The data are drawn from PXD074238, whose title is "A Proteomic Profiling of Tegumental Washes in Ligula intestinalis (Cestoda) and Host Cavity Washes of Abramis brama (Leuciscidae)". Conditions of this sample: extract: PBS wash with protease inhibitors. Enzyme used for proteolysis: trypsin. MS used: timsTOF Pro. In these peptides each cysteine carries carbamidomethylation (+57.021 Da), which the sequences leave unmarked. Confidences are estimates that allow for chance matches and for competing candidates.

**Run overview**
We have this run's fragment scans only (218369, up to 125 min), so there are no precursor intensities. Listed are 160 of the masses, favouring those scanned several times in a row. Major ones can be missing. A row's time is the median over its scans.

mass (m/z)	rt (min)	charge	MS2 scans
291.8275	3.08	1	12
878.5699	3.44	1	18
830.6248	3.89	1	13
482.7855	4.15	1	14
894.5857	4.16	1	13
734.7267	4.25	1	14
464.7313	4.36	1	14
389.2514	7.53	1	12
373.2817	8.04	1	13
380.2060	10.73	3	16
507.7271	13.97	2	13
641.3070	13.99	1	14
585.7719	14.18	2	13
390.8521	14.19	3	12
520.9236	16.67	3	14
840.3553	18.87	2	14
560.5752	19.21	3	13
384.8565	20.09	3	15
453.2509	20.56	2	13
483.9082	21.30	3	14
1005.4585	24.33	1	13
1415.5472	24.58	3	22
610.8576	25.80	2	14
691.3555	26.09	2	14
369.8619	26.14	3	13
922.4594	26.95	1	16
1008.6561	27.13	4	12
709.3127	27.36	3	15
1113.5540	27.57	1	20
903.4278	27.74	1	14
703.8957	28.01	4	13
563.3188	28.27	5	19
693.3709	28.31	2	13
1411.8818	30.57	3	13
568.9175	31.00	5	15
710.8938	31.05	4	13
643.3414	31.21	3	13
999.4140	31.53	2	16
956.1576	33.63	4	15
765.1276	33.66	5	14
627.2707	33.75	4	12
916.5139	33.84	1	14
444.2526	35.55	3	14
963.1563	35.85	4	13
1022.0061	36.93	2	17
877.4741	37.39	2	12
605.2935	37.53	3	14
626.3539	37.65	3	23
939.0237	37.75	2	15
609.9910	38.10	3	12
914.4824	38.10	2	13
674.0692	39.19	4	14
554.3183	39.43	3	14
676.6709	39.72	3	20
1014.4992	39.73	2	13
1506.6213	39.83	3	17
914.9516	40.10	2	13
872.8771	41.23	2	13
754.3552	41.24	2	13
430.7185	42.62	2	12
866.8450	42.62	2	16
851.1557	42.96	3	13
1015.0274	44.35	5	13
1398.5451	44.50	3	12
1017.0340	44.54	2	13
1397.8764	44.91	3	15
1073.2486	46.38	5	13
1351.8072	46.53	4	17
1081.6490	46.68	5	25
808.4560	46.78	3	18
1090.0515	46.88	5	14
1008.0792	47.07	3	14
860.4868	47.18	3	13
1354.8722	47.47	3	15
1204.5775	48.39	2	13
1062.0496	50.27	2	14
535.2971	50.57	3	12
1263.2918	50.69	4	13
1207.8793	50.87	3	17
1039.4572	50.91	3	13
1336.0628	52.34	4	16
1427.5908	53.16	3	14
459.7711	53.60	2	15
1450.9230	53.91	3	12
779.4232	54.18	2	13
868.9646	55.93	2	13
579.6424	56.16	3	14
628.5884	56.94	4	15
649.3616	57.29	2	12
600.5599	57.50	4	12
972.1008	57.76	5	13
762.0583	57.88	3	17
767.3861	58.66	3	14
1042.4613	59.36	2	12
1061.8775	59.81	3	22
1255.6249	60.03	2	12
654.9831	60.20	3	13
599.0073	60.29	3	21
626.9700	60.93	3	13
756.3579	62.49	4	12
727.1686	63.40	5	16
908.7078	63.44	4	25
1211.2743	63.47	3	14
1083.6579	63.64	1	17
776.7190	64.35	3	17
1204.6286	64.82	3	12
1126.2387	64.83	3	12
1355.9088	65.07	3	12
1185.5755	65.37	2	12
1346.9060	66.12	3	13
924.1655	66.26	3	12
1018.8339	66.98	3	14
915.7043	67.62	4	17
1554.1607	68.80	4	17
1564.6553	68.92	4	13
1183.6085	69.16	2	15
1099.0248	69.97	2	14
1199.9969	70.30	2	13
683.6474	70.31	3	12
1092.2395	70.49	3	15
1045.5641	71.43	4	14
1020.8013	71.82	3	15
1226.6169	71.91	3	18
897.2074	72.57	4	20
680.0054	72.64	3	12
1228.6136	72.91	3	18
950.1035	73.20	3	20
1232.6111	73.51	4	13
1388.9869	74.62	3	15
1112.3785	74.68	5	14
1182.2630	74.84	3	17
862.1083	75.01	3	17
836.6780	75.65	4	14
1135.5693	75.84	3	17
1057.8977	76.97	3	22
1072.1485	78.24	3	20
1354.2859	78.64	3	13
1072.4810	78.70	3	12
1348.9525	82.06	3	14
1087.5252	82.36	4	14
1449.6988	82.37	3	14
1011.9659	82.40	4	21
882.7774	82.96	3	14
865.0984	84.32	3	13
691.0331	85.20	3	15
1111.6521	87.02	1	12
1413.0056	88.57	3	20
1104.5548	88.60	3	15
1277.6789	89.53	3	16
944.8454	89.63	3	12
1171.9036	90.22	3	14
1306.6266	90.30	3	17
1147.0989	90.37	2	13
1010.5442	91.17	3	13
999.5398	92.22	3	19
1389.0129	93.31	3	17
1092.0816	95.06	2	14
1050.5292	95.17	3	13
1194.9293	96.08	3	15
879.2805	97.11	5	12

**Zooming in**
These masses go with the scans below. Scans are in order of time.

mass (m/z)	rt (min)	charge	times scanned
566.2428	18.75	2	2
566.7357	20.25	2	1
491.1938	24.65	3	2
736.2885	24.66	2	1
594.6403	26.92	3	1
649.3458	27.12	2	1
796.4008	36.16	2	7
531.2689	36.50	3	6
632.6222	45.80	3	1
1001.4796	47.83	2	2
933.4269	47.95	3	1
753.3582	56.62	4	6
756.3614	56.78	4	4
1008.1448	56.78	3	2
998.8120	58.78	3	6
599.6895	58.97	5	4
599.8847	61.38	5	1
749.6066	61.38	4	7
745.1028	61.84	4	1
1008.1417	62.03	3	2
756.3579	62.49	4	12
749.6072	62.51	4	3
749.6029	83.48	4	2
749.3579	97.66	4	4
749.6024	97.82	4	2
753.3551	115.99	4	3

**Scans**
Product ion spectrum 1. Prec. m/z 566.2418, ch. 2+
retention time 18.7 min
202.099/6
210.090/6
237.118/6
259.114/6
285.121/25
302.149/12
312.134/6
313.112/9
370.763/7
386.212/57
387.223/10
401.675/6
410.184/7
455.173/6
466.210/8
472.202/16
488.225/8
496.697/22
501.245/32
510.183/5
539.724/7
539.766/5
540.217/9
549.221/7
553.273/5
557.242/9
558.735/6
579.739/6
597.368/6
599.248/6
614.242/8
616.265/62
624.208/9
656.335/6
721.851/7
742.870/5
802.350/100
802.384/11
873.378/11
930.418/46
Peak identities: 312.134 (b4-H2O), 313.112 (b4-NH3), 386.212 (y3), 401.675 (y6++), 501.245 (y4), 557.242 (prec-H2O++), 599.248 (y5-NH3), 616.265 (y5), 802.350 (y6), 873.378 (y7)
First choice: SNGAWDDPNR (0.99)

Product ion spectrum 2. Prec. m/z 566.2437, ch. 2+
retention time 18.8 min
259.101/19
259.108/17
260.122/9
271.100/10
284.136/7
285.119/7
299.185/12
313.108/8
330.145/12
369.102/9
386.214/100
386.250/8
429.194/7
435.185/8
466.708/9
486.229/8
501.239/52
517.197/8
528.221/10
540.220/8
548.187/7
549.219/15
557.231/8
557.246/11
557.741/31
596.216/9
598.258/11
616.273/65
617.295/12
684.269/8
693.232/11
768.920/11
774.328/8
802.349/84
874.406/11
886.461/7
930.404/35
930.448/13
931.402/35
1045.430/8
The same precursor as scan 1 and at about the same time. Recurring here: that scan's y3, y4, y5 and y6.
Peak identities: 259.101 (b3), 330.145 (b4), 386.214 (y3), 501.239 (y4), 557.246 (prec-H2O++), 557.741 (prec-NH3++), 598.258 (y5-H2O), 616.273 (y5), 802.349 (y6), 930.404 (y8), 931.402 (y8 13C)
First choice: SNGAWDDPNR (0.99)

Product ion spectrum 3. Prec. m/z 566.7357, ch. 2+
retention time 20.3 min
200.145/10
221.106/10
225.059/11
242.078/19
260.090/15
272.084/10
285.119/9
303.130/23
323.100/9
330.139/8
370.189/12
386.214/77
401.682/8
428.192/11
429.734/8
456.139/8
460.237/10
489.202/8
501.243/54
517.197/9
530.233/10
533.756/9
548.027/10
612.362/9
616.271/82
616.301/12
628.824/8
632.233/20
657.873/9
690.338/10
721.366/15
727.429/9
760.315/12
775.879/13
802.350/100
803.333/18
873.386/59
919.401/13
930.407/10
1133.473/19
Against scan 2, this peptide measures about 0.98 Da heavier. The peaks in common include that scan's y3, y4, y5, y6 and y8. Moved by the same mass: scan 2's b3 to 260.090.
Peak identities: 242.078 (b3-H2O), 260.090 (b3), 386.214 (y3), 401.682 (y6++), 428.192 (y7-H2O++), 501.243 (y4), 616.271 (y5), 632.233 (b6), 802.350 (y6), 873.386 (y7), 930.407 (y8)
First choice: SN[Deamidated]GAWDDPNR (0.98)

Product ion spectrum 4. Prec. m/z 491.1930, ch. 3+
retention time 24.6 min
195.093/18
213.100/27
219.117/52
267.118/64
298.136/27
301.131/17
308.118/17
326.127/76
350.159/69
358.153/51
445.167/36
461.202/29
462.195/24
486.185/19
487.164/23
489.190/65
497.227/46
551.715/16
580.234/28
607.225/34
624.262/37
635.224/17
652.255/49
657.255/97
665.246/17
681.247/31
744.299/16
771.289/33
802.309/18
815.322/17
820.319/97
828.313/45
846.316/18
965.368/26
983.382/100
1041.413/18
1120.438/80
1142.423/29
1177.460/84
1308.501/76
Peak identities: 213.100 (y2), 267.118 (a2), 301.131 (int HY), 326.127 (int MGH), 350.159 (y3), 358.153 (int GHY), 445.167 (int CFH), 487.164 (int YYC), 489.190 (b4), 497.227 (y4), 624.262 (a5), 652.255 (b5), 657.255 (y5), 815.322 (b6), 820.319 (y6), 983.382 (y7), 1120.438 (y8), 1177.460 (y9), 1308.501 (y10)
First choice: YMGHYYCFHGH (0.99)

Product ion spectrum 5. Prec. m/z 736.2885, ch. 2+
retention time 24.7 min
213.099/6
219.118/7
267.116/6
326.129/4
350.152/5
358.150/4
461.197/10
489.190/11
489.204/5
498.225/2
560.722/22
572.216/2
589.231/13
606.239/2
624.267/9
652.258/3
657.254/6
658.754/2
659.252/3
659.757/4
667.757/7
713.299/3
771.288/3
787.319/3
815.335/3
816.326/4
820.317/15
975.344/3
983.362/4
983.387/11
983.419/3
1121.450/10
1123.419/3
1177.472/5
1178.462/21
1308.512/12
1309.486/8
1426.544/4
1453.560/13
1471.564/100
Same neutral mass as scan 4, at another charge and at about the same time. Recurring here: scan 4's b5, y2, y3, y5, y6, y7, y9 and y10.
Peak identities: 213.099 (y2), 267.116 (a2), 326.129 (int MGH), 350.152 (y3), 358.150 (int GHY), 461.197 (a4), 489.190 (b4), 560.722 (y8++), 589.231 (y9++), 652.258 (b5), 657.254 (y5), 658.754 (b10++), 659.252 (b10++ 13C), 659.757 (b10++ 13C2), 820.317 (y6), 975.344 (b7), 983.387 (y7), 1177.472 (y9), 1308.512 (y10), 1471.564 (prec)
First choice: YMGHYYCFHGH (0.99)

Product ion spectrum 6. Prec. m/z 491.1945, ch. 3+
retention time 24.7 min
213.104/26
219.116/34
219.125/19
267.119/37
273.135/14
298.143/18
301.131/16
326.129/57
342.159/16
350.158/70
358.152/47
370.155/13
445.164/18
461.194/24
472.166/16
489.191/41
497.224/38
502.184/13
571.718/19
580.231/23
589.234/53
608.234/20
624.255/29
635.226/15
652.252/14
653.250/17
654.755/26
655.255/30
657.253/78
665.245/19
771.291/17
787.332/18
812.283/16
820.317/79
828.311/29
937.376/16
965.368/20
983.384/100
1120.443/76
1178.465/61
The same neutral mass as scan 5, at another charge and at about the same time. The peaks in common include scan 5's b4, b5, y3, y5, y6, y7 and y9++.
Peak identities: 267.119 (a2), 273.135 (int HY-CO), 301.131 (int HY), 326.129 (int MGH), 350.158 (y3), 358.152 (int GHY), 445.164 (int CFH), 461.194 (a4), 489.191 (b4), 497.224 (y4), 502.184 (int CFHG), 589.234 (y9++), 624.255 (a5), 652.252 (b5), 654.755 (y10++), 655.255 (y10++ 13C), 657.253 (y5), 820.317 (y6), 983.384 (y7), 1120.443 (y8)
First choice: YMGHYYCFHGH (0.99)

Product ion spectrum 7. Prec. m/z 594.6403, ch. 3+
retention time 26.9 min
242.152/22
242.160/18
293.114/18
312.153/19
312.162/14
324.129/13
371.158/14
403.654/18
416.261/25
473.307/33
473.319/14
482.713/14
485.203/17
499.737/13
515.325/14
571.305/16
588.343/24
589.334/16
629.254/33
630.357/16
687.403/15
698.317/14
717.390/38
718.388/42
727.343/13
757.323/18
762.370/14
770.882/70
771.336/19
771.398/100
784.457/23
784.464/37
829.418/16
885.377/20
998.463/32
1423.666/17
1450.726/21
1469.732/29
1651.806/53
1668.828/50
Peak identities: 242.152 (b2), 312.153 (int PVD), 473.307 (y4), 499.737 (b9++), 571.305 (y5-NH3), 588.343 (y5), 687.403 (y6), 762.370 (y14-NH3++), 770.882 (y14++), 784.457 (y7), 998.463 (b9), 1469.732 (y13), 1651.806 (y15-NH3), 1668.828 (y15)
First choice: IQAQDRDGNPVDVQVK (0.90)

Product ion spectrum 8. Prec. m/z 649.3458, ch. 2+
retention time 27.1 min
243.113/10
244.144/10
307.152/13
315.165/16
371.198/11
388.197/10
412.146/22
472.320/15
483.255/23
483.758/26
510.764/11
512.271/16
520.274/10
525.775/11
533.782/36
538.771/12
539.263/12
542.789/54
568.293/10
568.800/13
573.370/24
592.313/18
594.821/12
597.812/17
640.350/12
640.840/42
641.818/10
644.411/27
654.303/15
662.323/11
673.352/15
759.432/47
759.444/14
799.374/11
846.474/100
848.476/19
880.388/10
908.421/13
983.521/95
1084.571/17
Peak identities: 315.165 (b3), 472.320 (y4), 483.255 (y9-H2O++), 483.758 (y9-H2O++ 13C), 533.782 (y10-H2O++), 542.789 (y10++), 573.370 (y5), 644.411 (y6), 759.432 (y7), 846.474 (y8), 983.521 (y9), 1084.571 (y10)
First choice: NVTHSDATAILR (0.99)

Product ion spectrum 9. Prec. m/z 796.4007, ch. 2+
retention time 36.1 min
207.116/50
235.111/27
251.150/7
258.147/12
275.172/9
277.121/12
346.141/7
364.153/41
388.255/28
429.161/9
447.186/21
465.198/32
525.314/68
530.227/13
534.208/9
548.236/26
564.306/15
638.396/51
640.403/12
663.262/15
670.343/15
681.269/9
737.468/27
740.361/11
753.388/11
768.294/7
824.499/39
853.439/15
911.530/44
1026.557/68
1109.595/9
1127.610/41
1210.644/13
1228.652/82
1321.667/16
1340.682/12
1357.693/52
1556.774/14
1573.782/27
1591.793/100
Peak identities: 207.116 (a2), 235.111 (b2), 258.147 (int TVG), 277.121 (int FE), 346.141 (b3-H2O), 364.153 (b3), 447.186 (b4-H2O), 465.198 (b4), 548.236 (b5-H2O), 564.306 (y10++), 670.343 (y12-H2O++), 853.439 (y7-NH3), 1026.557 (y9), 1109.595 (y10-H2O), 1127.610 (y10), 1210.644 (y11-H2O), 1228.652 (y11), 1340.682 (y12-NH3), 1357.693 (y12), 1591.793 (prec)
First choice: SFETTVGYFGMKPK (0.90)

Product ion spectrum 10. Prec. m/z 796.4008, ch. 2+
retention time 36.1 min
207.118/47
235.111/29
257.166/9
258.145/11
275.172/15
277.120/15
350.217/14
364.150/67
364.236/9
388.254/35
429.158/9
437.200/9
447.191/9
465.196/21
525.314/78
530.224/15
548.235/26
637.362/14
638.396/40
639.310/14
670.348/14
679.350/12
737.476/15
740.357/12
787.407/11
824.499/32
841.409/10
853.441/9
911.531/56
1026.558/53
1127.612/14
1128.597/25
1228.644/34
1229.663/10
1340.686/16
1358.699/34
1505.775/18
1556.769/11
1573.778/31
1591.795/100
The same precursor as scan 9 and at about the same time. The peaks in common include scan 9's b2, b3, b4, y9, y10 and y11.
Peak identities: 207.118 (a2), 235.111 (b2), 258.145 (int TVG), 364.150 (b3), 447.191 (b4-H2O), 465.196 (b4), 548.235 (b5-H2O), 670.348 (y12-H2O++), 679.350 (y12++), 787.407 (prec-H2O++), 853.441 (y7-NH3), 1026.558 (y9), 1127.612 (y10), 1228.644 (y11), 1340.686 (y12-NH3), 1591.795 (prec)
First choice: SFETTVGYFGMKPK (0.90)

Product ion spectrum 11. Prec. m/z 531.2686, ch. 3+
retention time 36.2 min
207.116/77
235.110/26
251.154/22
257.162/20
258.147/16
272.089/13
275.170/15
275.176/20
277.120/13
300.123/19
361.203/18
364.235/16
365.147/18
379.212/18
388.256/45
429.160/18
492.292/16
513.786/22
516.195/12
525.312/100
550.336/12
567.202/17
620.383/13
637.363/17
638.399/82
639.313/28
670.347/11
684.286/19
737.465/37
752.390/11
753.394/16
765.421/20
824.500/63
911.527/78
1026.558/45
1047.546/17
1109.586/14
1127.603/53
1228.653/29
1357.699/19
Same neutral mass as scan 9, at another charge and at about the same time. Shared peaks include that scan's b2, y9, y10, y11 and y12.
Peak identities: 207.116 (a2), 235.110 (b2), 258.147 (int TVG), 513.786 (y9++), 670.347 (y12-H2O++), 1026.558 (y9), 1109.586 (y10-H2O), 1127.603 (y10), 1228.653 (y11), 1357.699 (y12)
First choice: SFETTVGYFGMKPK (0.60); FASYIDNYMVLQK (0.05)
The evidence is split between these peptides.

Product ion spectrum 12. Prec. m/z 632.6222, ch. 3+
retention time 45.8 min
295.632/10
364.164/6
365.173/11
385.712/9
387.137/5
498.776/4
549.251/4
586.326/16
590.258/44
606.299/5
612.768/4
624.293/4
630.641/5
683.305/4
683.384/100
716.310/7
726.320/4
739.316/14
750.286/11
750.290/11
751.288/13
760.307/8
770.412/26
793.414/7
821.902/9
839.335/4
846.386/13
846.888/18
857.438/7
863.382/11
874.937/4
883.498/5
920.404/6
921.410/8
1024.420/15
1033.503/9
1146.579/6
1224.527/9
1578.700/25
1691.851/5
Peak identities: 295.632 (y5++), 364.164 (y3), 590.258 (y5), 739.316 (y12++), 750.290 (y6), 846.386 (y14++), 846.888 (b14++), 863.382 (y7), 920.404 (b8), 1033.503 (b9), 1146.579 (b10), 1578.700 (y13)
First choice: GFLTDRDDILCPECGK (0.99)

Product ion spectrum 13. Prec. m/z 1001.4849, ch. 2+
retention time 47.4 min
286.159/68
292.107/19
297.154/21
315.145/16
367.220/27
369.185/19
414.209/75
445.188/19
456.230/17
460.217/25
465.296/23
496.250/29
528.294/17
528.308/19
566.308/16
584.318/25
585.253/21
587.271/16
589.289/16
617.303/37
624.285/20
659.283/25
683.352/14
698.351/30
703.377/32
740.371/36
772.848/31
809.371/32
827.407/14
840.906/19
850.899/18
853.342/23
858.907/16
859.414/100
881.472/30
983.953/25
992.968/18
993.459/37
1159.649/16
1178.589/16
Peak identities: 286.159 (b2), 414.209 (b3), 460.217 (int PNFT), 566.308 (b5-H2O), 584.318 (b5), 585.253 (y5), 698.351 (y6), 740.371 (b7-H2O), 827.407 (b8-H2O), 858.907 (y16++), 992.968 (prec-NH3++)
First choice: VWQLGSSSPNFTLEGHDK (0.90)

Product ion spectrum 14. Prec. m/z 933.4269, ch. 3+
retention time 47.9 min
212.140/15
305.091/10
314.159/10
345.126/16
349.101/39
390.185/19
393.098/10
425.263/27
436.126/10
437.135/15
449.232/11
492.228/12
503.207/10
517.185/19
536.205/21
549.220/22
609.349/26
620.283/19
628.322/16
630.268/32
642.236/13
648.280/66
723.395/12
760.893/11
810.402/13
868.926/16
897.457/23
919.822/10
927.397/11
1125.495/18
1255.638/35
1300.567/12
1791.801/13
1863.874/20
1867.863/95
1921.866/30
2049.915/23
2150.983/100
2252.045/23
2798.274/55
Peak identities: 425.263 (y3), 449.232 (y8++), 609.349 (y5), 628.322 (y12++), 723.395 (y6), 897.457 (y8), 1255.638 (y12), 2798.274 (prec)
First choice: LSGCM[Oxidation]VTEEGCGFVSSALSSNPSHLR (0.60)

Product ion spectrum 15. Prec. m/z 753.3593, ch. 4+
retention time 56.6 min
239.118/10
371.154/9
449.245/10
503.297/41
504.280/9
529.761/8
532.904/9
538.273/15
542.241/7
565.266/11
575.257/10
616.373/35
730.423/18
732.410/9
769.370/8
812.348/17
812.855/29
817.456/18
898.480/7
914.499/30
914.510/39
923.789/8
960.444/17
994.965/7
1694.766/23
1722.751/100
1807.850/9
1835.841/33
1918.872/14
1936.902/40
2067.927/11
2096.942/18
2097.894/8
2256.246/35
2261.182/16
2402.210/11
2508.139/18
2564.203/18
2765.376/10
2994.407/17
Peak identities: 371.154 (b3-H2O), 449.245 (y9-NH3++), 503.297 (y5), 575.257 (b5-H2O), 616.373 (y6), 730.423 (y7), 812.348 (b13++), 812.855 (b13++ 13C), 817.456 (y8), 914.510 (y9), 960.444 (b16-NH3++), 1694.766 (a14), 1722.751 (b14), 1807.850 (a15), 1835.841 (b15), 1918.872 (b16-H2O), 1936.902 (b16), 2096.942 (b17), 2508.139 (b21)
First choice: HNHGFMWNEHLGYVLTCPSNLGTGLR (0.70); HNHGFM[Oxidation]WNEHLGFVLTCPSNLGTGLR (0.10)

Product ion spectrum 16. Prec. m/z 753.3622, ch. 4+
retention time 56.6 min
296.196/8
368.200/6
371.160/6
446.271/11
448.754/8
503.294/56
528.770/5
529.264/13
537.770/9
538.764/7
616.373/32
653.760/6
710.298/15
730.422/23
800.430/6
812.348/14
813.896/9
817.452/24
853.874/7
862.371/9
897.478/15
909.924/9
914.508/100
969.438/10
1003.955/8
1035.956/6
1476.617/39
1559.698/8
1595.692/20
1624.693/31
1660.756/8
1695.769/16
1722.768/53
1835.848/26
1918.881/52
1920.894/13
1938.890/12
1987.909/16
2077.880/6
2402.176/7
Peak identities: 371.160 (b3-H2O), 446.271 (y4), 448.754 (y9-H2O++), 503.294 (y5), 528.770 (y10-H2O++), 529.264 (y10-NH3++), 537.770 (y10++), 616.373 (y6), 653.760 (b10++), 710.298 (b11++), 730.422 (y7), 800.430 (y8-NH3), 812.348 (b13++), 817.452 (y8), 862.371 (b7-CH4SO), 897.478 (y9-NH3), 909.924 (b15-NH3++), 914.508 (y9), 1476.617 (b12), 1559.698 (b13-CH4SO), 1722.768 (b14), 1835.848 (b15), 1918.881 (b16-H2O)
First choice: HNHGFM[Oxidation]WNEHLGFVLTCPSNLGTGLR (0.50); HNHGFMW[Oxidation]NEHLGFVLTCPSNLGTGLR (0.10); HNHGFMWNEH[Oxidation]LGFVLTCPSNLGTGLR (0.05)
These differ only in where the modification sits.

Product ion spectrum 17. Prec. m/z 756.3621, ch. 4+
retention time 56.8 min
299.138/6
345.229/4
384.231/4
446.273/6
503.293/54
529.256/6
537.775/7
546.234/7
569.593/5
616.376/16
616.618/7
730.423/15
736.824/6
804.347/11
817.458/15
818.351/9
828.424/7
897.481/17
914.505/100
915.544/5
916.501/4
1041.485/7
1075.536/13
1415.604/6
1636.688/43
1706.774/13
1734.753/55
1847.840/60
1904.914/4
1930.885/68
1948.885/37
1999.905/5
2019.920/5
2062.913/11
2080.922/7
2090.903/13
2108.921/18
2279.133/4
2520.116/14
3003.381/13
Peak identities: 345.229 (y3), 446.273 (y4), 503.293 (y5), 529.256 (y10-NH3++), 537.775 (y10++), 616.376 (y6), 616.618 (b15+++), 730.423 (y7), 817.458 (y8), 818.351 (b13++), 897.481 (y9-NH3), 914.505 (y9), 1706.774 (a14), 1734.753 (b14), 1847.840 (b15), 1930.885 (b16-H2O), 1948.885 (b16), 2080.922 (a17), 2090.903 (b17-H2O), 2108.921 (b17), 2520.116 (b21)
First choice: [Formyl]-HNHGFMWNEHLGFVLTCPSNLGTGLR (0.25)

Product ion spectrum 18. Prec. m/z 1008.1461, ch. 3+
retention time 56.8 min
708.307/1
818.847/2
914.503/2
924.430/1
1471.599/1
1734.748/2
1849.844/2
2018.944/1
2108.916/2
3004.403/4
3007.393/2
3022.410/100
Peak identities: 914.503 (y9), 924.430 (b15++), 1471.599 (b12-NH3), 1734.748 (b14), 2108.916 (b17), 3022.410 (prec)
First choice: [Formyl]-HNHGFMWNEHLGFVLTCPSNLGTGLR (0.30)

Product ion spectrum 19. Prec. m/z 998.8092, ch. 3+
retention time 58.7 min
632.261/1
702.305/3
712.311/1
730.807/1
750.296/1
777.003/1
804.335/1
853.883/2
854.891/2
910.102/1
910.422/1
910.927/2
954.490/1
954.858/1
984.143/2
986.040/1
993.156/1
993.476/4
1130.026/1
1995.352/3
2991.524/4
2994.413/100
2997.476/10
Peak identities: 702.305 (b11++), 730.807 (b12++), 853.883 (b14++), 910.422 (b15++), 910.927 (b15++ 13C), 993.156 (prec-NH3+++), 2994.413 (prec)
First choice: HNHGFMWNEHLGFVLTCPSNLGTGLR (0.60)

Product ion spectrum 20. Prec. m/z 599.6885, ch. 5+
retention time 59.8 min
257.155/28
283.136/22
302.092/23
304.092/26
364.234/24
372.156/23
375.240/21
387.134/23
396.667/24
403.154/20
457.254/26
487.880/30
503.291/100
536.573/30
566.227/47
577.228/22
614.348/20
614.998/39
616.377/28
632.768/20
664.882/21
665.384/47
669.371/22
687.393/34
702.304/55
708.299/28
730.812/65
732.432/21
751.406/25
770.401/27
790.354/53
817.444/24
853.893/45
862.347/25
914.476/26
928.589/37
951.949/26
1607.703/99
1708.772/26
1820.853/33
Peak identities: 503.291 (y5), 536.573 (b13+++), 577.228 (b9++), 616.377 (y6), 702.304 (b11++), 730.812 (b12++), 817.444 (y8), 853.893 (b14++), 951.949 (b16-H2O++), 1607.703 (b13)
First choice: HNHGFMWNEHLGFVLTCPSNLGTGLR (0.90)

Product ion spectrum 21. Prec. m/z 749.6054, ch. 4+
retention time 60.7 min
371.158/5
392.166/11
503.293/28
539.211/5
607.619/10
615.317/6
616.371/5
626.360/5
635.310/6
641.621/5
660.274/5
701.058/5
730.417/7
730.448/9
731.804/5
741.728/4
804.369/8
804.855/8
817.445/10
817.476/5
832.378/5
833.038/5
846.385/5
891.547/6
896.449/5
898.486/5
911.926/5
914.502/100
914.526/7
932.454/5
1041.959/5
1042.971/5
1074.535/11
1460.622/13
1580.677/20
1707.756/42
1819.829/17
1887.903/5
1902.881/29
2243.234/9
Peak identities: 371.158 (b3-H2O), 503.293 (y5), 616.371 (y6), 730.417 (y7), 817.445 (y8), 914.502 (y9), 1074.535 (y10), 1460.622 (b12), 1819.829 (b15), 1902.881 (b16-H2O)
First choice: HNHGFMWNEHLGFVLTCPSNLGTGLR via the M+1 peak (0.60); HNHGFMWN[Deamidated]EHLGFVLTCPSNLGTGLR (0.15); HN[Deamidated]HGFMWNEHLGFVLTCPSNLGTGLR (0.05)

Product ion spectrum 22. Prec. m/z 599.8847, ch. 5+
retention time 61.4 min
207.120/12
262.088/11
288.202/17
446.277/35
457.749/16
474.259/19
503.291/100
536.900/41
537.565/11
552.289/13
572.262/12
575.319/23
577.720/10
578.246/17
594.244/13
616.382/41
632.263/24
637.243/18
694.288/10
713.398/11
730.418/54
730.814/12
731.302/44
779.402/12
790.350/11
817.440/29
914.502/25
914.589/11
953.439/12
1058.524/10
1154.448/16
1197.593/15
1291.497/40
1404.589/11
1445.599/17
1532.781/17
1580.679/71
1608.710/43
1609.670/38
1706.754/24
Against scan 20, this peptide measures about 0.98 Da heavier. Recurring here: that scan's y5, y6 and y8. Moved by the same mass, divided by the ion's charge: that scan's b9++ to 577.720, b12++ to 731.302, b13 to 1608.710, b13+++ to 536.900.
Peak identities: 288.202 (y2), 446.277 (y4), 457.749 (y9++), 503.291 (y5), 536.900 (b13+++), 577.720 (b9++), 594.244 (b5), 616.382 (y6), 637.243 (b10-H2O++), 694.288 (b11-NH3++), 713.398 (y7-NH3), 730.418 (y7), 731.302 (b12++), 817.440 (y8), 914.502 (y9), 953.439 (y25+++), 1154.448 (b9), 1291.497 (b10), 1404.589 (b11), 1580.679 (a13), 1608.710 (b13)
First choice: HN[Deamidated]HGFMWNEHLGFVLTCPSNLGTGLR (0.80); HNHGFMWN[Deamidated]EHLGFVLTCPSNLGTGLR (0.10)
These differ only in where the modification sits.

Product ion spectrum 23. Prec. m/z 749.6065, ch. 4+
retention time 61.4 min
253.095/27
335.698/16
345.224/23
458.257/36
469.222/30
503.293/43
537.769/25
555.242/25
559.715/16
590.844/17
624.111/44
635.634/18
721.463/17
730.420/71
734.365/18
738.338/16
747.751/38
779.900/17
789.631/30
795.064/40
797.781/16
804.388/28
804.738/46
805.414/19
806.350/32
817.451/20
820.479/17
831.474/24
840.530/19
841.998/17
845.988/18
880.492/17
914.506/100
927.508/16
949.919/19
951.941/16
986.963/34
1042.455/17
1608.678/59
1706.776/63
Relative to scan 20, this peptide measures about 0.99 Da heavier. Recurring here: scan 20's y5 and y8. Moved by the same mass: that scan's b13 to 1608.678.
Peak identities: 253.095 (b2), 345.224 (y3), 503.293 (y5), 537.769 (y10++), 730.420 (y7), 817.451 (y8), 914.506 (y9), 1608.678 (b13)
First choice: HN[Deamidated]HGFMWNEHLGFVLTCPSNLGTGLR (0.55); HNHGFMWN[Deamidated]EHLGFVLTCPSNLGTGLR (0.20); HNHGFMWNEHLGFVLTCPSNLGTGLR via the M+1 peak (0.05)

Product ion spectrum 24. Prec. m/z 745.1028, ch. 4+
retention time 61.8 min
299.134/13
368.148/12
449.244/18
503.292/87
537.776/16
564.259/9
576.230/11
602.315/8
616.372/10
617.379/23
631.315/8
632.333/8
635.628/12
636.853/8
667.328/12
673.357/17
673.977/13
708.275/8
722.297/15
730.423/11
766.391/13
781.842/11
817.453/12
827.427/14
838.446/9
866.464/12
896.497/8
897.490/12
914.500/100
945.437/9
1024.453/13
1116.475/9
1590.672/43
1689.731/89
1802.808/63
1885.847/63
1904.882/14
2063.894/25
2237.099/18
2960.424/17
Peak identities: 299.134 (int PSN), 449.244 (y9-NH3++), 503.292 (y5), 537.776 (y10++), 576.230 (b5), 616.372 (y6), 722.297 (b12++), 730.423 (y7), 817.453 (y8), 896.497 (y9-H2O), 897.490 (y9-NH3), 914.500 (y9), 1590.672 (b13), 1689.731 (b14), 1802.808 (b15), 1885.847 (b16-H2O), 2063.894 (b17)
First choice: HN[Ammonia-loss]HGFMWNEHLGFVLTCPSNLGTGLR (0.30); HNHGFMWN[Ammonia-loss]EHLGFVLTCPSNLGTGLR (0.05)
These differ only in where the modification sits.

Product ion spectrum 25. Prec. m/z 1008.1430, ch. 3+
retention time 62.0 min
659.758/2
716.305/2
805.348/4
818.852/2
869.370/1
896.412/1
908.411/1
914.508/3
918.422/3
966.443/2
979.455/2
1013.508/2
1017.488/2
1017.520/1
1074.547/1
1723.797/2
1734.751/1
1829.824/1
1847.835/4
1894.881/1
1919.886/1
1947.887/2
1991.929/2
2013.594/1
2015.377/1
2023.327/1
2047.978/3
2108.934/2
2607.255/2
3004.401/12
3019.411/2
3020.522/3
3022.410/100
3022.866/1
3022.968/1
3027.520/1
Peak identities: 659.758 (b10++), 716.305 (b11++), 914.508 (y9), 966.443 (b16-NH3++), 1074.547 (y10), 1734.751 (b14), 1829.824 (b15-H2O), 1847.835 (b15), 2108.934 (b17), 3022.410 (prec)
First choice: [Formyl]-HNHGFMWNEHLGFVLTCPSNLGTGLR (0.30)

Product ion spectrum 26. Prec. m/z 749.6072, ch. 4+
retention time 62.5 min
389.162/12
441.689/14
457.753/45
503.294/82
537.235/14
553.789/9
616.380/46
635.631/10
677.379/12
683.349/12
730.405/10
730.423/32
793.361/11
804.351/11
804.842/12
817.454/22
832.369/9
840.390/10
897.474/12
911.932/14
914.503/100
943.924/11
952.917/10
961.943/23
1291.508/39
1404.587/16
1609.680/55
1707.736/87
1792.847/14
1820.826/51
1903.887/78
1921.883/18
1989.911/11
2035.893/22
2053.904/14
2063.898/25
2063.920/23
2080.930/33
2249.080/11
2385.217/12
Compared with scan 20, the neutral mass is about 0.99 Da heavier. The peaks in common include that scan's y5, y6 and y8.
Peak identities: 389.162 (b3), 457.753 (y9++), 503.294 (y5), 616.380 (y6), 730.423 (y7), 804.842 (b13++), 817.454 (y8), 897.474 (y9-NH3), 914.503 (y9), 952.917 (b16-NH3++), 1291.508 (b10), 1404.587 (b11), 1707.736 (b14), 1820.826 (b15), 1903.887 (b16-H2O), 1921.883 (b16), 2063.898 (b17-H2O)
First choice: HNHGFMWN[Deamidated]EHLGFVLTCPSNLGTGLR (0.60); HN[Deamidated]HGFMWNEHLGFVLTCPSNLGTGLR (0.20)
These differ only in where the modification sits.

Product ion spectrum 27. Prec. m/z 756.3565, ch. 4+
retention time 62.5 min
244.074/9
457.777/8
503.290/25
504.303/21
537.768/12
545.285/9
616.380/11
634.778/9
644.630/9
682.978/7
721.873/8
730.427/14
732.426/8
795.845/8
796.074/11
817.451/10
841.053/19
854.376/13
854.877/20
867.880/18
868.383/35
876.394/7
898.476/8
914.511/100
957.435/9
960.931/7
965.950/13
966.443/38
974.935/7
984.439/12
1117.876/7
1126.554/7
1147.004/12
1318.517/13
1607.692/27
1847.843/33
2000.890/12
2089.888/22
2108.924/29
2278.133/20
Peak identities: -
First choice: no reliable match

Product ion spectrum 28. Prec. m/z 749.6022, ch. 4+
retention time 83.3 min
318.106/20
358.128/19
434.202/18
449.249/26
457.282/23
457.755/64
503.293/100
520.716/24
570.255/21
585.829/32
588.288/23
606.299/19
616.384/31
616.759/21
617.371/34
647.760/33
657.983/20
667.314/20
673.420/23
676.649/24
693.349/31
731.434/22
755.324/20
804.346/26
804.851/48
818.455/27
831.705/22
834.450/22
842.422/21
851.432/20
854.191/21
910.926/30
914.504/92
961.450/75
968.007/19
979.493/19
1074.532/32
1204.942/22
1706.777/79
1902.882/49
Peak identities: 449.249 (y9-NH3++), 457.755 (y9++), 503.293 (y5), 588.288 (y11++), 616.384 (y6), 804.851 (b13++), 831.705 (b21+++), 910.926 (b15++), 914.504 (y9), 961.450 (b16++), 1074.532 (y10)
First choice: HNHGFMWN[Deamidated]EHLGFVLTCPSNLGTGLR (0.25); HN[Deamidated]HGFMWNEHLGFVLTCPSNLGTGLR (0.25)
These differ only in where the modification sits.

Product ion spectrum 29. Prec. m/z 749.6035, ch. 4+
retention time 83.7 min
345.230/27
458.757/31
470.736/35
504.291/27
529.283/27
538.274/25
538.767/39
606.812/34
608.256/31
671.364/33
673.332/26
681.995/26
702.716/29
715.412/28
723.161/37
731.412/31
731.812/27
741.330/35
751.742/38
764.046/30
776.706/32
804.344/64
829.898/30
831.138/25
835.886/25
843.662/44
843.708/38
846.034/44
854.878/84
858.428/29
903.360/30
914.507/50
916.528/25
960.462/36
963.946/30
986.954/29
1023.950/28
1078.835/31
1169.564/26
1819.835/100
Peak identities: -
First choice: none found

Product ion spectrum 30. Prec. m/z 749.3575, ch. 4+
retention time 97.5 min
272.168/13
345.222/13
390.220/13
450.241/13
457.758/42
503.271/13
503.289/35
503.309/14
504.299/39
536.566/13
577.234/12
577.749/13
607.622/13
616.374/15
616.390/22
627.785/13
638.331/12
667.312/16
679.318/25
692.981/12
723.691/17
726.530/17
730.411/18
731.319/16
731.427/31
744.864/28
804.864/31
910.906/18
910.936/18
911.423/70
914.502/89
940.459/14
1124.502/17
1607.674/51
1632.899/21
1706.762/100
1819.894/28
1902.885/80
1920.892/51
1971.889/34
The same neutral mass as scan 20, at another charge, but 38 min later. The peaks in common include scan 20's b9++, b13, b13+++, y5 and y6.
Peak identities: 345.222 (y3), 457.758 (y9++), 503.289 (y5), 536.566 (b13+++), 577.234 (b9++), 616.374 (y6), 730.411 (y7), 744.864 (prec-H2O++++), 914.502 (y9), 1124.502 (b19-NH3++), 1607.674 (b13), 1706.762 (b14), 1902.885 (b16-H2O), 1920.892 (b16)
First choice: HNHGFMWNEHLGFVLTCPSNLGTGLR (0.90)

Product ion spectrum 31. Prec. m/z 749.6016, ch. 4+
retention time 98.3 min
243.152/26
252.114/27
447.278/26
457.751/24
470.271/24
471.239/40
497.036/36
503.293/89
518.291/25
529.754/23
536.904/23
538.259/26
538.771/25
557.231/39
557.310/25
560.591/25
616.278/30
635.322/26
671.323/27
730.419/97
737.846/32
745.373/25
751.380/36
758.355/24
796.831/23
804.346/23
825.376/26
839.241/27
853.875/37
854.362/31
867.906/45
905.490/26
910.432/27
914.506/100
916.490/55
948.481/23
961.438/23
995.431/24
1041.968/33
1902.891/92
Peak identities: 252.114 (b2), 457.751 (y9++), 503.293 (y5), 730.419 (y7), 804.346 (b13++), 853.875 (b14++), 910.432 (b15++), 914.506 (y9), 1902.891 (b16-H2O)
First choice: HNHGFMWNEHLGFVLTCPSNLGTGLR via the M+1 peak (0.35); HNHGFMWN[Deamidated]EHLGFVLTCPSNLGTGLR (0.05)

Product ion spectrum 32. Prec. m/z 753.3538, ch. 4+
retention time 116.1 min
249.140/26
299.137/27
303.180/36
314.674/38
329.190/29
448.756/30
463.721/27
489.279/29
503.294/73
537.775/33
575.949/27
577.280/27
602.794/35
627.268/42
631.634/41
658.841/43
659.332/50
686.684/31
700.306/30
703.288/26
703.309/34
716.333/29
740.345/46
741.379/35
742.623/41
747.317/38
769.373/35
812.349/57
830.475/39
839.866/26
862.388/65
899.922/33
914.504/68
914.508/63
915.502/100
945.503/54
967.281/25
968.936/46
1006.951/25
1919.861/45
Peak identities: 299.137 (int PSN), 503.294 (y5), 537.775 (y10++), 812.349 (b13++), 914.504 (y9), 1919.861 (b16-NH3)
First choice: HNHGFMWNEHLGYVLTCPSNLGTGLR (0.45); HNHGFM[Oxidation]WNEHLGFVLTCPSNLGTGLR (0.10)

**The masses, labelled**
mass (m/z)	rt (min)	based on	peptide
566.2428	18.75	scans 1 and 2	SNGAWDDPNR
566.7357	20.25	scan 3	SN[Deamidated]GAWDDPNR
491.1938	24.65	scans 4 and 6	YMGHYYCFHGH
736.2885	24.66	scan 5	YMGHYYCFHGH
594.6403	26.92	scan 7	IQAQDRDGNPVDVQVK
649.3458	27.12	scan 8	NVTHSDATAILR
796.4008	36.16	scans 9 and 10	SFETTVGYFGMKPK
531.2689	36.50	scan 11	SFETTVGYFGMKPK (uncertain)
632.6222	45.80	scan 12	GFLTDRDDILCPECGK
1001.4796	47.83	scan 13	VWQLGSSSPNFTLEGHDK
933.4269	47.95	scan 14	LSGCM[Oxidation]VTEEGCGFVSSALSSNPSHLR (uncertain)
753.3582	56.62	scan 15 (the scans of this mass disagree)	HNHGFMWNEHLGYVLTCPSNLGTGLR (uncertain)
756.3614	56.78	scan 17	[Formyl]-HNHGFMWNEHLGFVLTCPSNLGTGLR (only a guess)
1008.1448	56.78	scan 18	[Formyl]-HNHGFMWNEHLGFVLTCPSNLGTGLR (only a guess)
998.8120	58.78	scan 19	HNHGFMWNEHLGFVLTCPSNLGTGLR (uncertain)
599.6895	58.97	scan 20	HNHGFMWNEHLGFVLTCPSNLGTGLR
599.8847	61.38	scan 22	HN[Deamidated]HGFMWNEHLGFVLTCPSNLGTGLR (site uncertain)
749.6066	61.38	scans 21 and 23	HNHGFMWNEHLGFVLTCPSNLGTGLR via the M+1 peak (uncertain)
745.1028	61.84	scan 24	HN[Ammonia-loss]HGFMWNEHLGFVLTCPSNLGTGLR (only a guess)
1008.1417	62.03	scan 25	[Formyl]-HNHGFMWNEHLGFVLTCPSNLGTGLR (only a guess)
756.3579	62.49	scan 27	not assigned
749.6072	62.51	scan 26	HNHGFMWN[Deamidated]EHLGFVLTCPSNLGTGLR (uncertain)
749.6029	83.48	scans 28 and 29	HNHGFMWN[Deamidated]EHLGFVLTCPSNLGTGLR (only a guess)
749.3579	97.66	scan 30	HNHGFMWNEHLGFVLTCPSNLGTGLR
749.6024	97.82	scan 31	HNHGFMWNEHLGFVLTCPSNLGTGLR via the M+1 peak (only a guess)
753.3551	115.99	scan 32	HNHGFMWNEHLGYVLTCPSNLGTGLR (only a guess)